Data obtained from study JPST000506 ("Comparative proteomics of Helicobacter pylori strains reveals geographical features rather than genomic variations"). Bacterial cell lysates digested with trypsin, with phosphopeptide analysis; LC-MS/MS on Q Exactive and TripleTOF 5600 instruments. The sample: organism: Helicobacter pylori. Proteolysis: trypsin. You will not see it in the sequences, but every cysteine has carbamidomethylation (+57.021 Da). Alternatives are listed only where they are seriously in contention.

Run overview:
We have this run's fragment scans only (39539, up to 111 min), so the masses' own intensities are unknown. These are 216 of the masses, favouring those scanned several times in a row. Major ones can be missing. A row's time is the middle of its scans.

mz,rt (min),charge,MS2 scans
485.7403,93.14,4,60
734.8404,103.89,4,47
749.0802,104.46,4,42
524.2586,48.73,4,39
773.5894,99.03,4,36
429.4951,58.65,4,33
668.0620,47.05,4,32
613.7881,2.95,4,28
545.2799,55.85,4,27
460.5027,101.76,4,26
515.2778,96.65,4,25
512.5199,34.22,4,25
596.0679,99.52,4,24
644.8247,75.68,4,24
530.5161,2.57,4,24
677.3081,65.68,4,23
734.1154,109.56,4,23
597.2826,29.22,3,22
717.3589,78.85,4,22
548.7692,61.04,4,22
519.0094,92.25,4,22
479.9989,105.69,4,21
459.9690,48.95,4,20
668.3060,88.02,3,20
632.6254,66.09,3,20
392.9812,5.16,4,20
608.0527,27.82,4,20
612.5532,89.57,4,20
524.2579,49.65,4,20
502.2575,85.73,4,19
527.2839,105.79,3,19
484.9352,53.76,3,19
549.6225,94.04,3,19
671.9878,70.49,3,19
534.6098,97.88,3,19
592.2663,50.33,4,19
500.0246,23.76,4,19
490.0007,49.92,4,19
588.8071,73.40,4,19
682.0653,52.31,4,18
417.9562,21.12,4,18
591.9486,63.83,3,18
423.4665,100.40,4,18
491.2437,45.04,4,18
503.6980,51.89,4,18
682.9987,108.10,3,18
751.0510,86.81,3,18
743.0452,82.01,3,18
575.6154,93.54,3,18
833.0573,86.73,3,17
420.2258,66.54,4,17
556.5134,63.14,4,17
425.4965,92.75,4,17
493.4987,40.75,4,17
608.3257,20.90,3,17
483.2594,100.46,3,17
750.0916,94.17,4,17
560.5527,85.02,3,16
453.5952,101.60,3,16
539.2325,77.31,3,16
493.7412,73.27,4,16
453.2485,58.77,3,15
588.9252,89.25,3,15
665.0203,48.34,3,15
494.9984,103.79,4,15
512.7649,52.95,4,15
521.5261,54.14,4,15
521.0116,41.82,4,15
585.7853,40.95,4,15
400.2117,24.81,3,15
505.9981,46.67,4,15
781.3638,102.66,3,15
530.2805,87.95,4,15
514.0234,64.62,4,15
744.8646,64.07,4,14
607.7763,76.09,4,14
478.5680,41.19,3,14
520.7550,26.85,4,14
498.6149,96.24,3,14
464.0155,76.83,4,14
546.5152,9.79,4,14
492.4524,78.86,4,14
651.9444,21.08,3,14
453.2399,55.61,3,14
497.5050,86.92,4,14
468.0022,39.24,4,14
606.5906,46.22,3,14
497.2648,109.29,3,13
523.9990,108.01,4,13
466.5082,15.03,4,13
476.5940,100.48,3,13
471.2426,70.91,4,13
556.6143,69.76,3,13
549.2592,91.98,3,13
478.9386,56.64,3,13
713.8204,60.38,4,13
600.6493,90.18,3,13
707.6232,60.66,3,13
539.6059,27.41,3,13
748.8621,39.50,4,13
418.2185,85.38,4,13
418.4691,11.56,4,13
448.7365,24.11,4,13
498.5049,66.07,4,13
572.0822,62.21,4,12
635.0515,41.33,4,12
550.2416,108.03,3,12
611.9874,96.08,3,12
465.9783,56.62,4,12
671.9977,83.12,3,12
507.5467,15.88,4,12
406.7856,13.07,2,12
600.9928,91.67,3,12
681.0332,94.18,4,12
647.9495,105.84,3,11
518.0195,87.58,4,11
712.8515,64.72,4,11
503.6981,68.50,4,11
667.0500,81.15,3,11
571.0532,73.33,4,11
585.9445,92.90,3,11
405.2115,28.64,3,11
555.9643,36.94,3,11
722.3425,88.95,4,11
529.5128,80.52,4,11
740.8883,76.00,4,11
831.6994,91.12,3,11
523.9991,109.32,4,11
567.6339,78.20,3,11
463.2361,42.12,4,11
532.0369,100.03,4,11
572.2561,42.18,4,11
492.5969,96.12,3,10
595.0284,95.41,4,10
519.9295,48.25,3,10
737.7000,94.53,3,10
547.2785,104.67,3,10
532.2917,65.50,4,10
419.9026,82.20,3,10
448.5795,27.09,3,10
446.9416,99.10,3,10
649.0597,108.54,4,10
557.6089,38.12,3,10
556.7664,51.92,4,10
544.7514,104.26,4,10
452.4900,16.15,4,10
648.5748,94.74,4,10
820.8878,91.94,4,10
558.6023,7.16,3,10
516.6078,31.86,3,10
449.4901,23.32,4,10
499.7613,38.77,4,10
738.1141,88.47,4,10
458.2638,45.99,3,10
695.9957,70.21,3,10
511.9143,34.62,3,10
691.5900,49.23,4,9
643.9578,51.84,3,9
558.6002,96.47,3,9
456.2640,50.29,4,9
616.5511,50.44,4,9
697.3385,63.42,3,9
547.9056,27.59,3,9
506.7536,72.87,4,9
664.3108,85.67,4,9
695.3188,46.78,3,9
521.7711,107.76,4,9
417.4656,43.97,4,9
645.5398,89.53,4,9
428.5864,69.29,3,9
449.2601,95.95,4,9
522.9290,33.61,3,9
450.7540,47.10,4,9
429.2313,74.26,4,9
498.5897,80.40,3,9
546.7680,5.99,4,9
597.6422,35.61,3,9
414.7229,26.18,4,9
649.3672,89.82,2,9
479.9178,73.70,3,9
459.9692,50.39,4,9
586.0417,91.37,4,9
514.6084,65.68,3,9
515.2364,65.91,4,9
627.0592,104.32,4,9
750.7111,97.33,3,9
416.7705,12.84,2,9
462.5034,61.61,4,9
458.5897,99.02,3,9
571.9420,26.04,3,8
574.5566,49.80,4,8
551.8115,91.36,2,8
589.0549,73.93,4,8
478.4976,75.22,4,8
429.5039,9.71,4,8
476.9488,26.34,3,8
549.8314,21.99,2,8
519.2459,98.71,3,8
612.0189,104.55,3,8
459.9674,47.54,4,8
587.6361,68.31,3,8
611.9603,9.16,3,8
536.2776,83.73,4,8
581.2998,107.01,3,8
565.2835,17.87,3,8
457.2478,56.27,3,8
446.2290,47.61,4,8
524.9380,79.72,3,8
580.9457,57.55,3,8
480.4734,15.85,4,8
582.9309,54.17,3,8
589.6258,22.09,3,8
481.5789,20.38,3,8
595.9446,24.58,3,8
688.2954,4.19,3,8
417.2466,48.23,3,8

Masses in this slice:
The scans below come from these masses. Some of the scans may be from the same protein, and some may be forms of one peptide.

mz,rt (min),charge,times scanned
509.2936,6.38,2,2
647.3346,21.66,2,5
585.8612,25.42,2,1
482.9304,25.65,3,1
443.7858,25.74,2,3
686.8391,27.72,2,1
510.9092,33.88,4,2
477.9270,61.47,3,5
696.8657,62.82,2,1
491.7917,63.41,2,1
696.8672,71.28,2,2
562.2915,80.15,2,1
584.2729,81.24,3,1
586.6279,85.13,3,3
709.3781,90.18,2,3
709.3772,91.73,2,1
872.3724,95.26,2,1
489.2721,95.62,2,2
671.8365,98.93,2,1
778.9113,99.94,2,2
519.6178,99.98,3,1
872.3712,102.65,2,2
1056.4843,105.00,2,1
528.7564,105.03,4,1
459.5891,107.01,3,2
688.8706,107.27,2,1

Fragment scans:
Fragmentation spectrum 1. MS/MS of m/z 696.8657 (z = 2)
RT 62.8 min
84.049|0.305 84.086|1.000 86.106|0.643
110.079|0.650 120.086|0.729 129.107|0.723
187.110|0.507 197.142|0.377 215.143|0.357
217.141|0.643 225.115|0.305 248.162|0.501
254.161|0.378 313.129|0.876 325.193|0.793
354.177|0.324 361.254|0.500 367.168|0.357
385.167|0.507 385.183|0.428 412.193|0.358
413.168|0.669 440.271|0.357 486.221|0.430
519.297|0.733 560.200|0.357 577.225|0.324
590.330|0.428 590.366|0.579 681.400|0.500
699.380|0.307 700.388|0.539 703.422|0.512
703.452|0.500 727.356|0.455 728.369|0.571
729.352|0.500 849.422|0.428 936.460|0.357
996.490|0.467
Annotation:
- 248.16: y2
- 361.25: y3
- 519.30: y5
- 590.37: y6
- 703.42: y7
- 577.23: b5
- 412.19: b4-H2O
- 413.17: b4-NH3
- 560.20: b5-NH3
Candidate: QSDVM(ox)IIAGTLTK
Match probability: 99%
Could also be: none
From: NADH-quinone oxidoreductase subunit B (nuoB, O25851)

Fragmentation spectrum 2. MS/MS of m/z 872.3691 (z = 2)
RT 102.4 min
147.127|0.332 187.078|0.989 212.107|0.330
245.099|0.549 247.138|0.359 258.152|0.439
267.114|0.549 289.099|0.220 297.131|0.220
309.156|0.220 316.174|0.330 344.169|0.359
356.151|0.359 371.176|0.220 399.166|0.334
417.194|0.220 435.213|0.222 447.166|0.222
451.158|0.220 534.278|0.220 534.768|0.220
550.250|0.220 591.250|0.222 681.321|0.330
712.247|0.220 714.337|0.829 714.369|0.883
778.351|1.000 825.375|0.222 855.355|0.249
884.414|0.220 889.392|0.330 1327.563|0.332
Annotation:
- 435.21: y3
- 534.28: y4
- 681.32: y5
- 778.35: y6
- 1327.56: y10
- 187.08: b2
- 417.19: b4
- 258.15: y2-NH3
- 714.37: y6-CH4SO
- 889.39: y7-H2O
- 399.17: b4-H2O
- 344.17: internal-PM(ox)V
- 550.25: internal-FCLE
Candidate: EGMVFCLEPM(ox)VCQK
Match probability: 90%
Could also be: none
From: Methionine aminopeptidase (map, P56102)

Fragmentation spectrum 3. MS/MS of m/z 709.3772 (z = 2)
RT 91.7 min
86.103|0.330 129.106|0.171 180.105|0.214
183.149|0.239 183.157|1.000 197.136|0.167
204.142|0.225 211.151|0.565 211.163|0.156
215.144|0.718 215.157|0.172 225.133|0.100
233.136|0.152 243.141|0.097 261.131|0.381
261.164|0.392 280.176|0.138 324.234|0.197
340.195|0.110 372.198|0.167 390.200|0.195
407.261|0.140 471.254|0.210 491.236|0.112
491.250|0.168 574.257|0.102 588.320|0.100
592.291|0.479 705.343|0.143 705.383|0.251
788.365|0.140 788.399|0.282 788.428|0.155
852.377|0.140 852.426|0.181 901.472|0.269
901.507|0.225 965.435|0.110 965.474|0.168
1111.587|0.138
Annotation:
- 204.14: y2
- 261.16: y3
- 390.20: y4
- 491.25: y5
- 592.29: y6
- 705.38: y7
- 852.43: y8
- 965.47: y9
- 588.32: y11++
- 243.14: b2
- 340.20: b3
- 129.11: y1-H2O
- 372.20: y4-H2O
- 788.43: y8-CH4SO
- 901.51: y9-CH4SO
- 225.13: b2-H2O
- 215.14: a2
- 324.23: internal-IPI
Candidate: EIPIIM(ox)ITTEGGK
Match probability: 99%
Could also be: none
From: Response regulator (F7218_01385, A0A0J8HCK5)

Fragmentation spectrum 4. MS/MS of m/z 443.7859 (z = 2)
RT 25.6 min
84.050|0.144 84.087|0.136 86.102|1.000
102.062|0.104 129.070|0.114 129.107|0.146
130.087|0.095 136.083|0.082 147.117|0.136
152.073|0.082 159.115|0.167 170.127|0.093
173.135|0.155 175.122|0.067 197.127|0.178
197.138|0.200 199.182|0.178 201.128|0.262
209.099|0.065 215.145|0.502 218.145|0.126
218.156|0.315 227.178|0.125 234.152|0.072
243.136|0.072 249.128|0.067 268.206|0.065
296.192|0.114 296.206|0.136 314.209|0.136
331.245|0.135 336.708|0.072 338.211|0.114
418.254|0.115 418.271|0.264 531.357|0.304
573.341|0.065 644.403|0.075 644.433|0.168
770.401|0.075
Annotation:
- 147.12: y1
- 218.15: y2
- 331.25: y3
- 418.27: y4
- 531.36: y5
- 644.43: y6
- 243.14: b2
- 129.11: y1-H2O
- 130.09: y1-NH3
- 201.13: y2-NH3
- 314.21: y3-NH3
- 338.21: b3-H2O
- 215.15: a2
Candidate: ELLISLAK
Match probability: 60%
Could also be: EIILSIAK, 30%
Leucine and isoleucine cannot be told apart here.
From: a variant or close relative of DNA 3'-5' helicase (F7218_06520, A0A7K1P1N3)

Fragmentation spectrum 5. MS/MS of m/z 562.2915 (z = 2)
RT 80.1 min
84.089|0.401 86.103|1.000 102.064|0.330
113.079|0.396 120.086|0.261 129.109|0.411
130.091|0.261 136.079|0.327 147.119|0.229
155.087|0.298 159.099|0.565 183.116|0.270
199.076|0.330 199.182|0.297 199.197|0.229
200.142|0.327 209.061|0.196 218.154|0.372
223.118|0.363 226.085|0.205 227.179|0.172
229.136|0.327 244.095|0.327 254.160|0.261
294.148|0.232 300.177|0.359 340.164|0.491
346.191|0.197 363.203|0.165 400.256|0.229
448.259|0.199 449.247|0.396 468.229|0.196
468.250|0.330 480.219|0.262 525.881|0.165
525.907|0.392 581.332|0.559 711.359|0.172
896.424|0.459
Annotation:
- 218.15: y2
- 468.25: y4
- 581.33: y5
- 244.10: b2
- 130.09: y1-NH3
- 200.14: y2-H2O
- 363.20: y3-H2O
- 226.09: b2-H2O
Candidate: ENLWLSYAK
Match probability: 90%
Could also be: none
From: DNA 3'-5' helicase (F7218_06520, A0A7K1P1N3)

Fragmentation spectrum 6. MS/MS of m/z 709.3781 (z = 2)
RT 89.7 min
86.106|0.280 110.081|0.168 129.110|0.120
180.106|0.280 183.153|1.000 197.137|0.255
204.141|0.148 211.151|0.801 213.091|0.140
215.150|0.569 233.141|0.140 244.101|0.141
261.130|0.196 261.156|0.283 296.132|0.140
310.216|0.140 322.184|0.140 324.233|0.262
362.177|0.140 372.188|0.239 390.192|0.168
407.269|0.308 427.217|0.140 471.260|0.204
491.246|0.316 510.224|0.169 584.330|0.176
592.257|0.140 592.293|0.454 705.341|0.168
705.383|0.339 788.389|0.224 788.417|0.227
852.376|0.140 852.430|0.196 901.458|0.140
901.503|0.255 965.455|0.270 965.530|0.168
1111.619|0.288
The same precursor as scan 3, but 2 min earlier. The peaks in common include scan 3's y2, y3, y4, y5, y6, y7 and y8.
Annotation:
- 204.14: y2
- 261.16: y3
- 390.19: y4
- 491.25: y5
- 592.29: y6
- 705.38: y7
- 852.43: y8
- 965.53: y9
- 372.19: y4-H2O
- 788.42: y8-CH4SO
- 901.50: y9-CH4SO
- 322.18: b3-H2O
- 324.23: internal-IPI
- 362.18: internal-M(ox)IT
- 471.26: internal-PIIM(ox)
Candidate: EIPIIM(ox)ITTEGGK
Match probability: 99%
Could also be: none
From: Response regulator (F7218_01385, A0A0J8HCK5)

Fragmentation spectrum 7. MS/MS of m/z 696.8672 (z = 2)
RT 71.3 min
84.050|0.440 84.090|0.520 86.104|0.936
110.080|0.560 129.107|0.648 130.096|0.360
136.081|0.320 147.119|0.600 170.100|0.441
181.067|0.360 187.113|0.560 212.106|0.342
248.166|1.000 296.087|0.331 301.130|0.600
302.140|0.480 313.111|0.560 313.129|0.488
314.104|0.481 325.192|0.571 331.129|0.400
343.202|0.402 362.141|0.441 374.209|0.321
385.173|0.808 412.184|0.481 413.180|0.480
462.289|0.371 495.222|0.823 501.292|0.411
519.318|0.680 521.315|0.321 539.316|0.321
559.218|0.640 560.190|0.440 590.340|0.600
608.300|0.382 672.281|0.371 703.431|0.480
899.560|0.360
Annotation:
- 248.17: y2
- 462.29: y4
- 519.32: y5
- 590.34: y6
- 703.43: y7
- 331.13: b3
- 501.29: y5-H2O
- 899.56: y9-CH4SO
- 313.11: b3-H2O
- 314.10: b3-NH3
- 412.18: b4-H2O
- 413.18: b4-NH3
- 559.22: b5-H2O
- 560.19: b5-NH3
- 672.28: b6-H2O
- 302.14: internal-SDV
- 343.20: internal-IAGT
- 362.14: internal-DVM(ox)
- 374.21: internal-M(ox)II
Candidate: QSDVM(ox)IIAGTLTK
Match probability: 99%
Could also be: none
From: NADH-quinone oxidoreductase subunit B (nuoB, O25851)

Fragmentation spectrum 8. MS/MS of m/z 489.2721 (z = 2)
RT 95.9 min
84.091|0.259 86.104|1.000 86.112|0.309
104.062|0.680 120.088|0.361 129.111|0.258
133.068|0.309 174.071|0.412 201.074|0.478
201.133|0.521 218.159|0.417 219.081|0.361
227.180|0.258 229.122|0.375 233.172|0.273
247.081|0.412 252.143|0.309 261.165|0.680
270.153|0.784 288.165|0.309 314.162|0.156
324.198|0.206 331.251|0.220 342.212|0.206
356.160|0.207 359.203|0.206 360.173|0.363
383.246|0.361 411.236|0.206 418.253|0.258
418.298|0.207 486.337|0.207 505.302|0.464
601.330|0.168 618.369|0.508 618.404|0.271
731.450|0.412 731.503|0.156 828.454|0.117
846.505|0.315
Annotation:
- 218.16: y2
- 418.25: y4
- 505.30: y5
- 618.37: y6
- 731.45: y7
- 846.51: y8
- 247.08: b2
- 360.17: b3
- 201.13: y2-NH3
- 828.45: y8-H2O
- 219.08: a2
Candidate: MDLLSSLAK
Match probability: 99%
Could also be: none
From: DNA 3'-5' helicase (F7218_06520, A0A7K1P1N3)

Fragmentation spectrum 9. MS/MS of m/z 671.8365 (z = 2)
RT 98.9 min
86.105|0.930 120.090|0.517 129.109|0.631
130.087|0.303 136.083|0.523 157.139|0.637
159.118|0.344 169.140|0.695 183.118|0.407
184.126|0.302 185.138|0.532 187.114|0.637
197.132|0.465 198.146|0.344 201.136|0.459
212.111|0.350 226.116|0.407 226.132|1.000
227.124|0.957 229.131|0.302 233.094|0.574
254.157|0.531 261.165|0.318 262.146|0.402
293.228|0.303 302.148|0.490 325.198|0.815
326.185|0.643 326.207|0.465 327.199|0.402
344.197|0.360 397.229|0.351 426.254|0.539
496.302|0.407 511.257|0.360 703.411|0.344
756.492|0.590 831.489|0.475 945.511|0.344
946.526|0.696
Annotation:
- 262.15: y2
- 831.49: y7
- 945.51: y8
- 130.09: y1-NH3
Candidate: M(ox)SYNPVFLIDK
Match probability: 90%
Could also be: none
From: DUF2156 domain-containing protein (EGM89_03175, A0AB74KM29)

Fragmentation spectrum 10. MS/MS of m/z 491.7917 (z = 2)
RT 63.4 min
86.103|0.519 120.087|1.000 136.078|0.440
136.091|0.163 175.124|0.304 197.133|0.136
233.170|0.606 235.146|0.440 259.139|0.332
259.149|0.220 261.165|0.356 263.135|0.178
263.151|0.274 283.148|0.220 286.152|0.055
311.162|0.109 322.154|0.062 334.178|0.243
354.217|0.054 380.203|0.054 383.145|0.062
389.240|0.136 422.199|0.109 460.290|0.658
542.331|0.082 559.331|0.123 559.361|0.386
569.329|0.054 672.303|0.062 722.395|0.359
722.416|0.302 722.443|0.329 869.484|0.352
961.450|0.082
Annotation:
- 175.12: y1
- 389.24: y3
- 460.29: y4
- 559.36: y5
- 722.42: y6
- 869.48: y7
- 261.17: b2
- 259.14: y2-NH3
- 542.33: y5-NH3
- 233.17: a2
- 235.15: internal-YV-CO
- 263.14: internal-YV
- 334.18: internal-YVA
- 136.08: immonium Y
Candidate: LFYVAITR
Match probability: 99%
Could also be: none
From: DNA 3'-5' helicase (F7218_06520, A0A7K1P1N3)

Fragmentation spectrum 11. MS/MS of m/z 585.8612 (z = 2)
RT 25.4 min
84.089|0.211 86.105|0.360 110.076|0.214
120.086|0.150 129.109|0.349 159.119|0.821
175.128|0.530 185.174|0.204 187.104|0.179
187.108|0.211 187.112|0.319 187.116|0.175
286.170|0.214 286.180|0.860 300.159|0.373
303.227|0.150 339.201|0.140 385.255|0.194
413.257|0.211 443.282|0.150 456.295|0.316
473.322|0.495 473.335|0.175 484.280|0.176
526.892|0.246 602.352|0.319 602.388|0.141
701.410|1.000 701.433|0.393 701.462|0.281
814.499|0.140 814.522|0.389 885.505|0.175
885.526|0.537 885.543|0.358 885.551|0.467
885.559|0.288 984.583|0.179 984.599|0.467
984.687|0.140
Annotation:
- 473.32: y4
- 602.35: y5
- 701.43: y6
- 814.52: y7
- 885.55: y8
- 443.28: y8++
- 984.60: y9
- 187.11: b2
- 286.18: b3
- 385.26: y3-NH3
- 456.30: y4-NH3
- 339.20: b4-H2O
- 300.16: internal-VEA
Candidate: SVVAIVEAVKR
Match probability: 99%
Could also be: none
From: Small ribosomal subunit protein uS10 (rpsJ, P66328)

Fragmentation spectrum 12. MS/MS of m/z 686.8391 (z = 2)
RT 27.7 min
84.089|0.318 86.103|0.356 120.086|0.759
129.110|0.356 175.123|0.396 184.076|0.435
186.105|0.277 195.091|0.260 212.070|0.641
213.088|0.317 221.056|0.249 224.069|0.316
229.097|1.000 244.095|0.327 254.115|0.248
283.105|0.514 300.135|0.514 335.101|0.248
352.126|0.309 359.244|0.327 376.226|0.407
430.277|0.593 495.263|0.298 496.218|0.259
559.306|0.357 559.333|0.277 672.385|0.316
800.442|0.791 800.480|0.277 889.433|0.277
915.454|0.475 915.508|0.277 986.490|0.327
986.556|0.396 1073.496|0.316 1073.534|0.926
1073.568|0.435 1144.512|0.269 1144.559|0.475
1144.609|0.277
Annotation:
- 175.12: y1
- 359.24: y3
- 430.28: y4
- 559.33: y5
- 800.48: y7
- 915.51: y8
- 986.56: y9
- 1073.57: y10
- 1144.61: y11
- 229.10: b2
- 300.14: b3
- 212.07: b2-NH3
- 283.11: b3-NH3
Candidate: NNASADQLEAALR
Match probability: 99%
Could also be: none
From: DNA 3'-5' helicase (F7218_06520, A0A7K1P1N3)

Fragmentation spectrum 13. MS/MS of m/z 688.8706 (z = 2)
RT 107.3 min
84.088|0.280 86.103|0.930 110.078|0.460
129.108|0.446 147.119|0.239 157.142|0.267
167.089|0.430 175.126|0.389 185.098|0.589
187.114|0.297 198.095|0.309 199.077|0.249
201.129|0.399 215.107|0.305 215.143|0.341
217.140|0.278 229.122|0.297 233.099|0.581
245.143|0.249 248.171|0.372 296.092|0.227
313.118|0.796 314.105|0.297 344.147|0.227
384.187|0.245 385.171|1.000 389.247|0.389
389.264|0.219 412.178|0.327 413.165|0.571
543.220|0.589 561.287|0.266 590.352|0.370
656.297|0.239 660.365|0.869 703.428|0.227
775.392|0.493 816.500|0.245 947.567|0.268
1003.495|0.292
Annotation:
- 590.35: y6
- 703.43: y7
- 816.50: y8
- 947.57: y9
- 198.10: b2-H2O
- 199.08: b2-NH3
- 313.12: b3-H2O
- 314.11: b3-NH3
- 412.18: b4-H2O
- 413.17: b4-NH3
- 543.22: b5-H2O
- 656.30: b6-H2O
Candidate: QSDVMIIAGTLTK
Match probability: 90%
Could also be: none
From: NADH-quinone oxidoreductase subunit B (nuoB, O25851)

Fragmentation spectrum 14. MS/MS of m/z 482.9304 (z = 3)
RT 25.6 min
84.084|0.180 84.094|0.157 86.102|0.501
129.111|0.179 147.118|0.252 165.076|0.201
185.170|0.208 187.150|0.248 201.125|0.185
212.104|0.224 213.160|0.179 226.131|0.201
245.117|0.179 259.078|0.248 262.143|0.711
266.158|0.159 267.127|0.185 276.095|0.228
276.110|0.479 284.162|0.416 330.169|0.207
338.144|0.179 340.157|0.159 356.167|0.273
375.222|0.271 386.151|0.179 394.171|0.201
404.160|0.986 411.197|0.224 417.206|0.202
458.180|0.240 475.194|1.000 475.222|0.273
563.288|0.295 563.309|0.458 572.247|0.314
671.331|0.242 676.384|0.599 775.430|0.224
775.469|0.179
Annotation:
- 147.12: y1
- 262.14: y2
- 375.22: y3
- 563.31: y5
- 676.38: y6
- 775.47: y7
- 276.10: b2
- 404.16: b3
- 475.19: b4
- 572.25: b5
- 671.33: b6
- 245.12: y2-NH3
- 212.10: b2-CH4SO
- 259.08: b2-NH3
- 340.16: b3-CH4SO
- 386.15: b3-H2O
- 411.20: b4-CH4SO
- 458.18: b4-NH3
- 201.13: internal-LS
- 213.16: internal-VL
- 330.17: internal-TLD
Candidate: M(ox)QQAPVVLSTLDK isolated at M+1
Match probability: 99%
Could also be: none
From: NADH-quinone oxidoreductase subunit B (nuoB, O25851)

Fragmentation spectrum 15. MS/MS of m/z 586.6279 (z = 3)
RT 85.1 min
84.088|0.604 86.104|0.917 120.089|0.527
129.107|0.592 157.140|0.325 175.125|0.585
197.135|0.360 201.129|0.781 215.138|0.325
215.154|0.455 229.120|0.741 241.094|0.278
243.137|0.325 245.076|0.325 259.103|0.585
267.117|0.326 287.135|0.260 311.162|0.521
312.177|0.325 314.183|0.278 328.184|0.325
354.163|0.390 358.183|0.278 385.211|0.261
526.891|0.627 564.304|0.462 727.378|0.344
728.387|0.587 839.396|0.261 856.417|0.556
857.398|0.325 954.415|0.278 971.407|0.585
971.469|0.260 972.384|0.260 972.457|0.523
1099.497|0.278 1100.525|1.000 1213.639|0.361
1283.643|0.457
Annotation: -
Candidate: no reliable match

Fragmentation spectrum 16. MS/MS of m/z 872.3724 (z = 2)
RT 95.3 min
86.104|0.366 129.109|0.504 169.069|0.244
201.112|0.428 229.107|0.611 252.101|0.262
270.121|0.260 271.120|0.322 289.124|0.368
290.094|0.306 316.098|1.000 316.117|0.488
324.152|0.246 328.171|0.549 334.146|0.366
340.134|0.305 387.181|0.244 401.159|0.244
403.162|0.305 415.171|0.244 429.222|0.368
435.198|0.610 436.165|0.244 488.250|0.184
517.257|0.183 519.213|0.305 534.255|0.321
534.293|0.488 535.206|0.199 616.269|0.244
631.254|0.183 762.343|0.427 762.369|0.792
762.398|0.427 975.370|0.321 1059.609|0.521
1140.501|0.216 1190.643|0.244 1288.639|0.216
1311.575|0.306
Annotation:
- 435.20: y3
- 534.26: y4
- 762.37: y6
- 1311.58: y10
- 517.26: y4-NH3
- 316.10: b3-H2O
- 415.17: b4-H2O
- 328.17: internal-PMV
- 403.16: internal-CLE
- 519.21: internal-MVCQ
Candidate: EGM(ox)VFCLEPMVCQK
Match probability: 90%
Could also be: none
From: Methionine aminopeptidase (map, P56102)

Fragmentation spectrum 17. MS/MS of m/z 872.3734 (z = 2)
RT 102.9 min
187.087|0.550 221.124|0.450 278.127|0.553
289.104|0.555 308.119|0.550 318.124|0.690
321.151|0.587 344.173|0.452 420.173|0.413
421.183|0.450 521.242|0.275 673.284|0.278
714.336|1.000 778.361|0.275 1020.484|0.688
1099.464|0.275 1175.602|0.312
Annotation:
- 778.36: y6
- 1020.48: y8
- 318.12: b3
Candidate: EGMVFCLEPM(ox)VCQK
Match probability: 60%
Could also be: anything else, 40%
From: Methionine aminopeptidase (map, P56102), if the peptide is right

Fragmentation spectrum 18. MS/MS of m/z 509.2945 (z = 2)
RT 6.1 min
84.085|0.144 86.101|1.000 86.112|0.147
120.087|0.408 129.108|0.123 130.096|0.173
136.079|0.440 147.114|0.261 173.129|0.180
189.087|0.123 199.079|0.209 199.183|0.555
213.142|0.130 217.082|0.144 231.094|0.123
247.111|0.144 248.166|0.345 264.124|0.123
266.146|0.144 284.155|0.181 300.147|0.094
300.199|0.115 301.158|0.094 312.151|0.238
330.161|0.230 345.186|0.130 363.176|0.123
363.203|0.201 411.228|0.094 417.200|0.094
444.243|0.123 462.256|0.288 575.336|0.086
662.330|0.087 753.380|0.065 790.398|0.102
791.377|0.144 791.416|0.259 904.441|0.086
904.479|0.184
Annotation:
- 147.11: y1
- 248.17: y2
- 363.18: y3
- 462.26: y4
- 575.34: y5
- 791.42: y7
- 904.48: y8
- 345.19: y3-H2O
- 444.24: y4-H2O
- 199.18: a2
- 312.15: internal-LES-H2O
- 330.16: internal-LES
Candidate: LLESIVDTK
Match probability: 99%
Could also be: none
From: DNA 3'-5' helicase (F7218_06520, A0A7K1P1N3)

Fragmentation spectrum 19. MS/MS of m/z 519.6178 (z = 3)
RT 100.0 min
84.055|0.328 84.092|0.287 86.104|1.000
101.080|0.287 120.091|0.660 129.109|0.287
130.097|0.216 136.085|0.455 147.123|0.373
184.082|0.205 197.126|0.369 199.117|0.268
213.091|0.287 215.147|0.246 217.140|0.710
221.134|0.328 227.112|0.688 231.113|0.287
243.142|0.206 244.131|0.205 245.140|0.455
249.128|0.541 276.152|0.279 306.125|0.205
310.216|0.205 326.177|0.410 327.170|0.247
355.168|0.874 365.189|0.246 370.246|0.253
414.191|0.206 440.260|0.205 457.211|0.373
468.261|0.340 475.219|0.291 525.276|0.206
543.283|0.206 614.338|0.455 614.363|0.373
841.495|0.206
Annotation:
- 614.36: y5
- 841.50: y7
- 245.14: b2
- 475.22: b4
- 370.25: y3-H2O
- 227.11: b2-H2O
- 457.21: b4-H2O
- 217.14: a2
Candidate: MLETLQLNPEQLK
Match probability: 90%
Could also be: none
From: DNA 3'-5' helicase (F7218_06520, A0A7K1P1N3)

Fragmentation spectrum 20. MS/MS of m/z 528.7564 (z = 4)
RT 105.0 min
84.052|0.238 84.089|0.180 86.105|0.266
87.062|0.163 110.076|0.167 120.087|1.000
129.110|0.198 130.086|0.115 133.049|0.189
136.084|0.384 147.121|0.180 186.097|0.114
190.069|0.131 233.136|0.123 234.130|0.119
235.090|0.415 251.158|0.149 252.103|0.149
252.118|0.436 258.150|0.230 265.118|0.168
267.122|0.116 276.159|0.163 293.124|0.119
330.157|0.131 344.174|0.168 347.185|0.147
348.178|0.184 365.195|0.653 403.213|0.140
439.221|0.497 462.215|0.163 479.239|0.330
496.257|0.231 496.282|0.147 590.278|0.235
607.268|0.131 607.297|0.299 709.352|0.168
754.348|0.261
Annotation:
- 276.16: y2
- 439.22: y3
- 365.20: b3
- 479.24: b4
- 607.30: b5
- 130.09: y1-NH3
- 258.15: y2-H2O
- 347.19: b3-H2O
- 462.22: b4-NH3
- 590.28: b5-NH3
Candidate: NHLNQFLTNCANFVYEK
Match probability: 90%
Could also be: none
From: DUF2156 domain-containing protein (EGM89_03175, A0AB74KM29)

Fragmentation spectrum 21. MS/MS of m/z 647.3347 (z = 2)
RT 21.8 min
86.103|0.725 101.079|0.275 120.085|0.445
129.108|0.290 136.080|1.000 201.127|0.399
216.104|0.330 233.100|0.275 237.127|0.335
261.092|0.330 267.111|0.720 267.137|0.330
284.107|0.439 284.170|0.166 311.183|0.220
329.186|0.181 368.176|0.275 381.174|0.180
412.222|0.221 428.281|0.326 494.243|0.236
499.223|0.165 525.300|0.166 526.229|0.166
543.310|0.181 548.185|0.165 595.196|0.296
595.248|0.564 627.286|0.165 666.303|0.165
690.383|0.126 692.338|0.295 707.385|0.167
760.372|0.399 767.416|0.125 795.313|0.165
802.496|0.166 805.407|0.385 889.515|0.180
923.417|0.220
Annotation: -
Candidate: unassigned

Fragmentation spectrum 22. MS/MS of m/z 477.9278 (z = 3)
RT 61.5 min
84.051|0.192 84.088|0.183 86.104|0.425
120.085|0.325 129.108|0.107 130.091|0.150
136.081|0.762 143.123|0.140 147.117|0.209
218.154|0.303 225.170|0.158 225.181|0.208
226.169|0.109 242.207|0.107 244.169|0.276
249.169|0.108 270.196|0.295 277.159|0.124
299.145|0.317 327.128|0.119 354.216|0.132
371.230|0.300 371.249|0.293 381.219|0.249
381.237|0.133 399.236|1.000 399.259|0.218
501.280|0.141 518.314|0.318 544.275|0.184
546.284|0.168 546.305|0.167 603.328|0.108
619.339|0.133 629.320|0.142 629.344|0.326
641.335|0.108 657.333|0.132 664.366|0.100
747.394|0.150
Annotation:
- 147.12: y1
- 218.15: y2
- 381.22: y3
- 544.28: y4
- 270.20: b2
- 399.24: b3
- 546.31: b4
- 130.09: y1-NH3
- 629.32: y10-H2O++
- 381.24: b3-H2O
- 629.34: b5-H2O
- 242.21: a2
- 371.25: a3
- 518.31: a4
- 120.09: immonium F
Candidate: RLEFTQLYYAK
Match probability: 99%
Could also be: none
From: Small ribosomal subunit protein uS8 (rpsH, P66621)

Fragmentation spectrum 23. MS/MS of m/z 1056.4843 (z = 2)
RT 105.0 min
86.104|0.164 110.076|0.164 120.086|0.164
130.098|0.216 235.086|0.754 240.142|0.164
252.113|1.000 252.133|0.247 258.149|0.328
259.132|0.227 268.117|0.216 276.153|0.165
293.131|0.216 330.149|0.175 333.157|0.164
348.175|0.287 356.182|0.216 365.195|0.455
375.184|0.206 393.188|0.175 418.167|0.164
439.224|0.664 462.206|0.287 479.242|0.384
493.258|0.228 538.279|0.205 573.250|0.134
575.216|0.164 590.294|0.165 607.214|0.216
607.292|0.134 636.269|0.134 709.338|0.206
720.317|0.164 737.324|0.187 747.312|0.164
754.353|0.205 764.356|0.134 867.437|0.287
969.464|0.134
The same neutral mass as scan 20, at another charge and at about the same time. Shared peaks include scan 20's b3, b4, b5, y2 and y3.
Annotation:
- 276.15: y2
- 439.22: y3
- 538.28: y4
- 252.11: b2
- 365.20: b3
- 479.24: b4
- 607.29: b5
- 754.35: b6
- 867.44: b7
- 258.15: y2-H2O
- 259.13: y2-NH3
- 235.09: b2-NH3
- 348.18: b3-NH3
- 462.21: b4-NH3
- 737.32: b6-NH3
- 333.16: internal-ANF
- 493.26: internal-HLNQ
Candidate: NHLNQFLTNCANFVYEK
Match probability: 99%
Could also be: none
From: DUF2156 domain-containing protein (EGM89_03175, A0AB74KM29)

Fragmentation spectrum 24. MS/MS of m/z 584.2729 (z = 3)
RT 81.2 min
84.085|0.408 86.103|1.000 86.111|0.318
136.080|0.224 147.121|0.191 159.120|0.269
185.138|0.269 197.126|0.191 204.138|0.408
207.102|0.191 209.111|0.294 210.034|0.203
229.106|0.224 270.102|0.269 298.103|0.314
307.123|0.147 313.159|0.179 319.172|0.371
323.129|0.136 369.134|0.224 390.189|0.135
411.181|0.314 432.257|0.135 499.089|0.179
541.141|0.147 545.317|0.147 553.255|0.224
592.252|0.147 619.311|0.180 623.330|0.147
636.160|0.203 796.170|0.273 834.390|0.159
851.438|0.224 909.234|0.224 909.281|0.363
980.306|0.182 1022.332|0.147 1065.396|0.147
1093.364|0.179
Annotation: -
Candidate: no reliable match

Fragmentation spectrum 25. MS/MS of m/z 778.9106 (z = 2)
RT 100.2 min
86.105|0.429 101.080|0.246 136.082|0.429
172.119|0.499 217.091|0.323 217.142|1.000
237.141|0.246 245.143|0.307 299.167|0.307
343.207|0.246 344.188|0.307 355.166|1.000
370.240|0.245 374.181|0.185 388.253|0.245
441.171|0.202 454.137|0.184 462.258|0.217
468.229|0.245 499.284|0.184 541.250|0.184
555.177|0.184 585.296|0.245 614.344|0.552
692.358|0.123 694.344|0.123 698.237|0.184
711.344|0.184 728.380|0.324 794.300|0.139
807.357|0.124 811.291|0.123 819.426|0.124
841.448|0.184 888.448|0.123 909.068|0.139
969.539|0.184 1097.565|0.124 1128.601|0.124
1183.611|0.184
Annotation:
- 388.25: y3
- 614.34: y5
- 728.38: y6
- 841.45: y7
- 969.54: y8
- 1183.61: y10
- 374.18: b3
- 370.24: y3-H2O
- 499.28: y4-H2O
- 711.34: y6-NH3
- 217.14: a2
Candidate: MLETLQLNPEQLK
Match probability: 99%
Could also be: none
From: DNA 3'-5' helicase (F7218_06520, A0A7K1P1N3)

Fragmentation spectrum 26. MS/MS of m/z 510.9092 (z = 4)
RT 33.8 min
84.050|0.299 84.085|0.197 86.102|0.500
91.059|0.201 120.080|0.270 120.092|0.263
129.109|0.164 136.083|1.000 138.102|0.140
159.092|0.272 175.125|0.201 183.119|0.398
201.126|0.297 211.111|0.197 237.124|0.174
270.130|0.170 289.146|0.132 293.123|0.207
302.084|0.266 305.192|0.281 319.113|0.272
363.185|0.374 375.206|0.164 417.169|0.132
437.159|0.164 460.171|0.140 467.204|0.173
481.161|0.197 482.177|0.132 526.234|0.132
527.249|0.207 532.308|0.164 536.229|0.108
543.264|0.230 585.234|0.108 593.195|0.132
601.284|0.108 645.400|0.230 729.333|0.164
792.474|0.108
Annotation: -
Candidate: not identified

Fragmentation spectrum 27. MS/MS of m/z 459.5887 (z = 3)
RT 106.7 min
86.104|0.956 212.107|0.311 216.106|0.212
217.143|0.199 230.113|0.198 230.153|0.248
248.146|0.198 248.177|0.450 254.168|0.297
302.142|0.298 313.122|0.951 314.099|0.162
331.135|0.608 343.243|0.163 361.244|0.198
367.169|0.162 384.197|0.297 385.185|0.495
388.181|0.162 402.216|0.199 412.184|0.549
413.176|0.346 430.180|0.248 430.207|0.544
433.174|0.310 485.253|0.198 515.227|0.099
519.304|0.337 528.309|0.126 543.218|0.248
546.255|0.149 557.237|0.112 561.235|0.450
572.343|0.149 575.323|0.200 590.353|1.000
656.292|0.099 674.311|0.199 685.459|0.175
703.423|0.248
Compared with scan 1, this peptide measures about 15.97 Da lighter. The peaks in common include that scan's y3, y5, y6 and y7.
Annotation:
- 361.24: y3
- 519.30: y5
- 590.35: y6
- 703.42: y7
- 216.11: b2
- 331.14: b3
- 430.21: b4
- 561.24: b5
- 674.31: b6
- 230.15: y2-H2O
- 343.24: y3-H2O
- 572.34: y6-H2O
- 313.12: b3-H2O
- 314.10: b3-NH3
- 412.18: b4-H2O
- 413.18: b4-NH3
- 543.22: b5-H2O
- 656.29: b6-H2O
- 212.11: internal-AGT-H2O
- 230.11: internal-AGT
- 433.17: internal-SDVM
Candidate: QSDVMIIAGTLTK
Match probability: 99%
Could also be: none
From: NADH-quinone oxidoreductase subunit B (nuoB, O25851)

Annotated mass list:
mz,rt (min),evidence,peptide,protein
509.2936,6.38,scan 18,LLESIVDTK,DNA 3'-5' helicase (A0A7K1P1N3)
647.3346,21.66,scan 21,no label,-
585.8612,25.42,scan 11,SVVAIVEAVKR,rpsJ
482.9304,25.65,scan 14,M(ox)QQAPVVLSTLDK isolated at M+1,nuoB
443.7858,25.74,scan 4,ELLISLAK (I or L uncertain),a variant or close relative of DNA 3'-5' helicase (A0A7K1P1N3)
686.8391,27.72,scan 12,NNASADQLEAALR,DNA 3'-5' helicase (A0A7K1P1N3)
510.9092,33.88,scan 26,no label,-
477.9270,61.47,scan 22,RLEFTQLYYAK,rpsH
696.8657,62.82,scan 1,QSDVM(ox)IIAGTLTK,nuoB
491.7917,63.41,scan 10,LFYVAITR,DNA 3'-5' helicase (A0A7K1P1N3)
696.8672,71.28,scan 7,QSDVM(ox)IIAGTLTK,nuoB
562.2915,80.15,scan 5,ENLWLSYAK,DNA 3'-5' helicase (A0A7K1P1N3)
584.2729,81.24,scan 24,no label,-
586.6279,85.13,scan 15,no label,-
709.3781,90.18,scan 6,EIPIIM(ox)ITTEGGK,Response regulator (A0A0J8HCK5)
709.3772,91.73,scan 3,EIPIIM(ox)ITTEGGK,Response regulator (A0A0J8HCK5)
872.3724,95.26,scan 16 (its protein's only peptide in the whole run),EGM(ox)VFCLEPMVCQK,map (rests on one peptide)
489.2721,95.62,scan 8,MDLLSSLAK,DNA 3'-5' helicase (A0A7K1P1N3)
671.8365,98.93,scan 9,M(ox)SYNPVFLIDK,DUF2156 domain-containing protein (A0AB74KM29)
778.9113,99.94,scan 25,MLETLQLNPEQLK,DNA 3'-5' helicase (A0A7K1P1N3)
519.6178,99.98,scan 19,MLETLQLNPEQLK,DNA 3'-5' helicase (A0A7K1P1N3)
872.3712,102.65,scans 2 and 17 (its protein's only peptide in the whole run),EGMVFCLEPM(ox)VCQK,map (rests on one peptide)
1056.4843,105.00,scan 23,NHLNQFLTNCANFVYEK,DUF2156 domain-containing protein (A0AB74KM29)
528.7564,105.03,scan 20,NHLNQFLTNCANFVYEK,DUF2156 domain-containing protein (A0AB74KM29)
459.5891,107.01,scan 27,QSDVMIIAGTLTK,nuoB
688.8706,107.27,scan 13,QSDVMIIAGTLTK,nuoB

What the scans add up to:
- Scans 1, 7, 13, 14 and 27: 2 peptides of NADH-quinone oxidoreductase subunit B (nuoB, O25851). These scans cover residues 1-13 and 60-72 of its 159 residues.
- Scans 4, 5, 8, 10, 12, 18, 19 and 25: 7 peptides of DNA 3'-5' helicase (F7218_06520, A0A7K1P1N3) or of its close relatives.
- Scans 9, 20 and 23: 2 peptides of DUF2156 domain-containing protein (EGM89_03175, A0AB74KM29). These scans cover residues 137-153 and 273-283 of its 290 residues.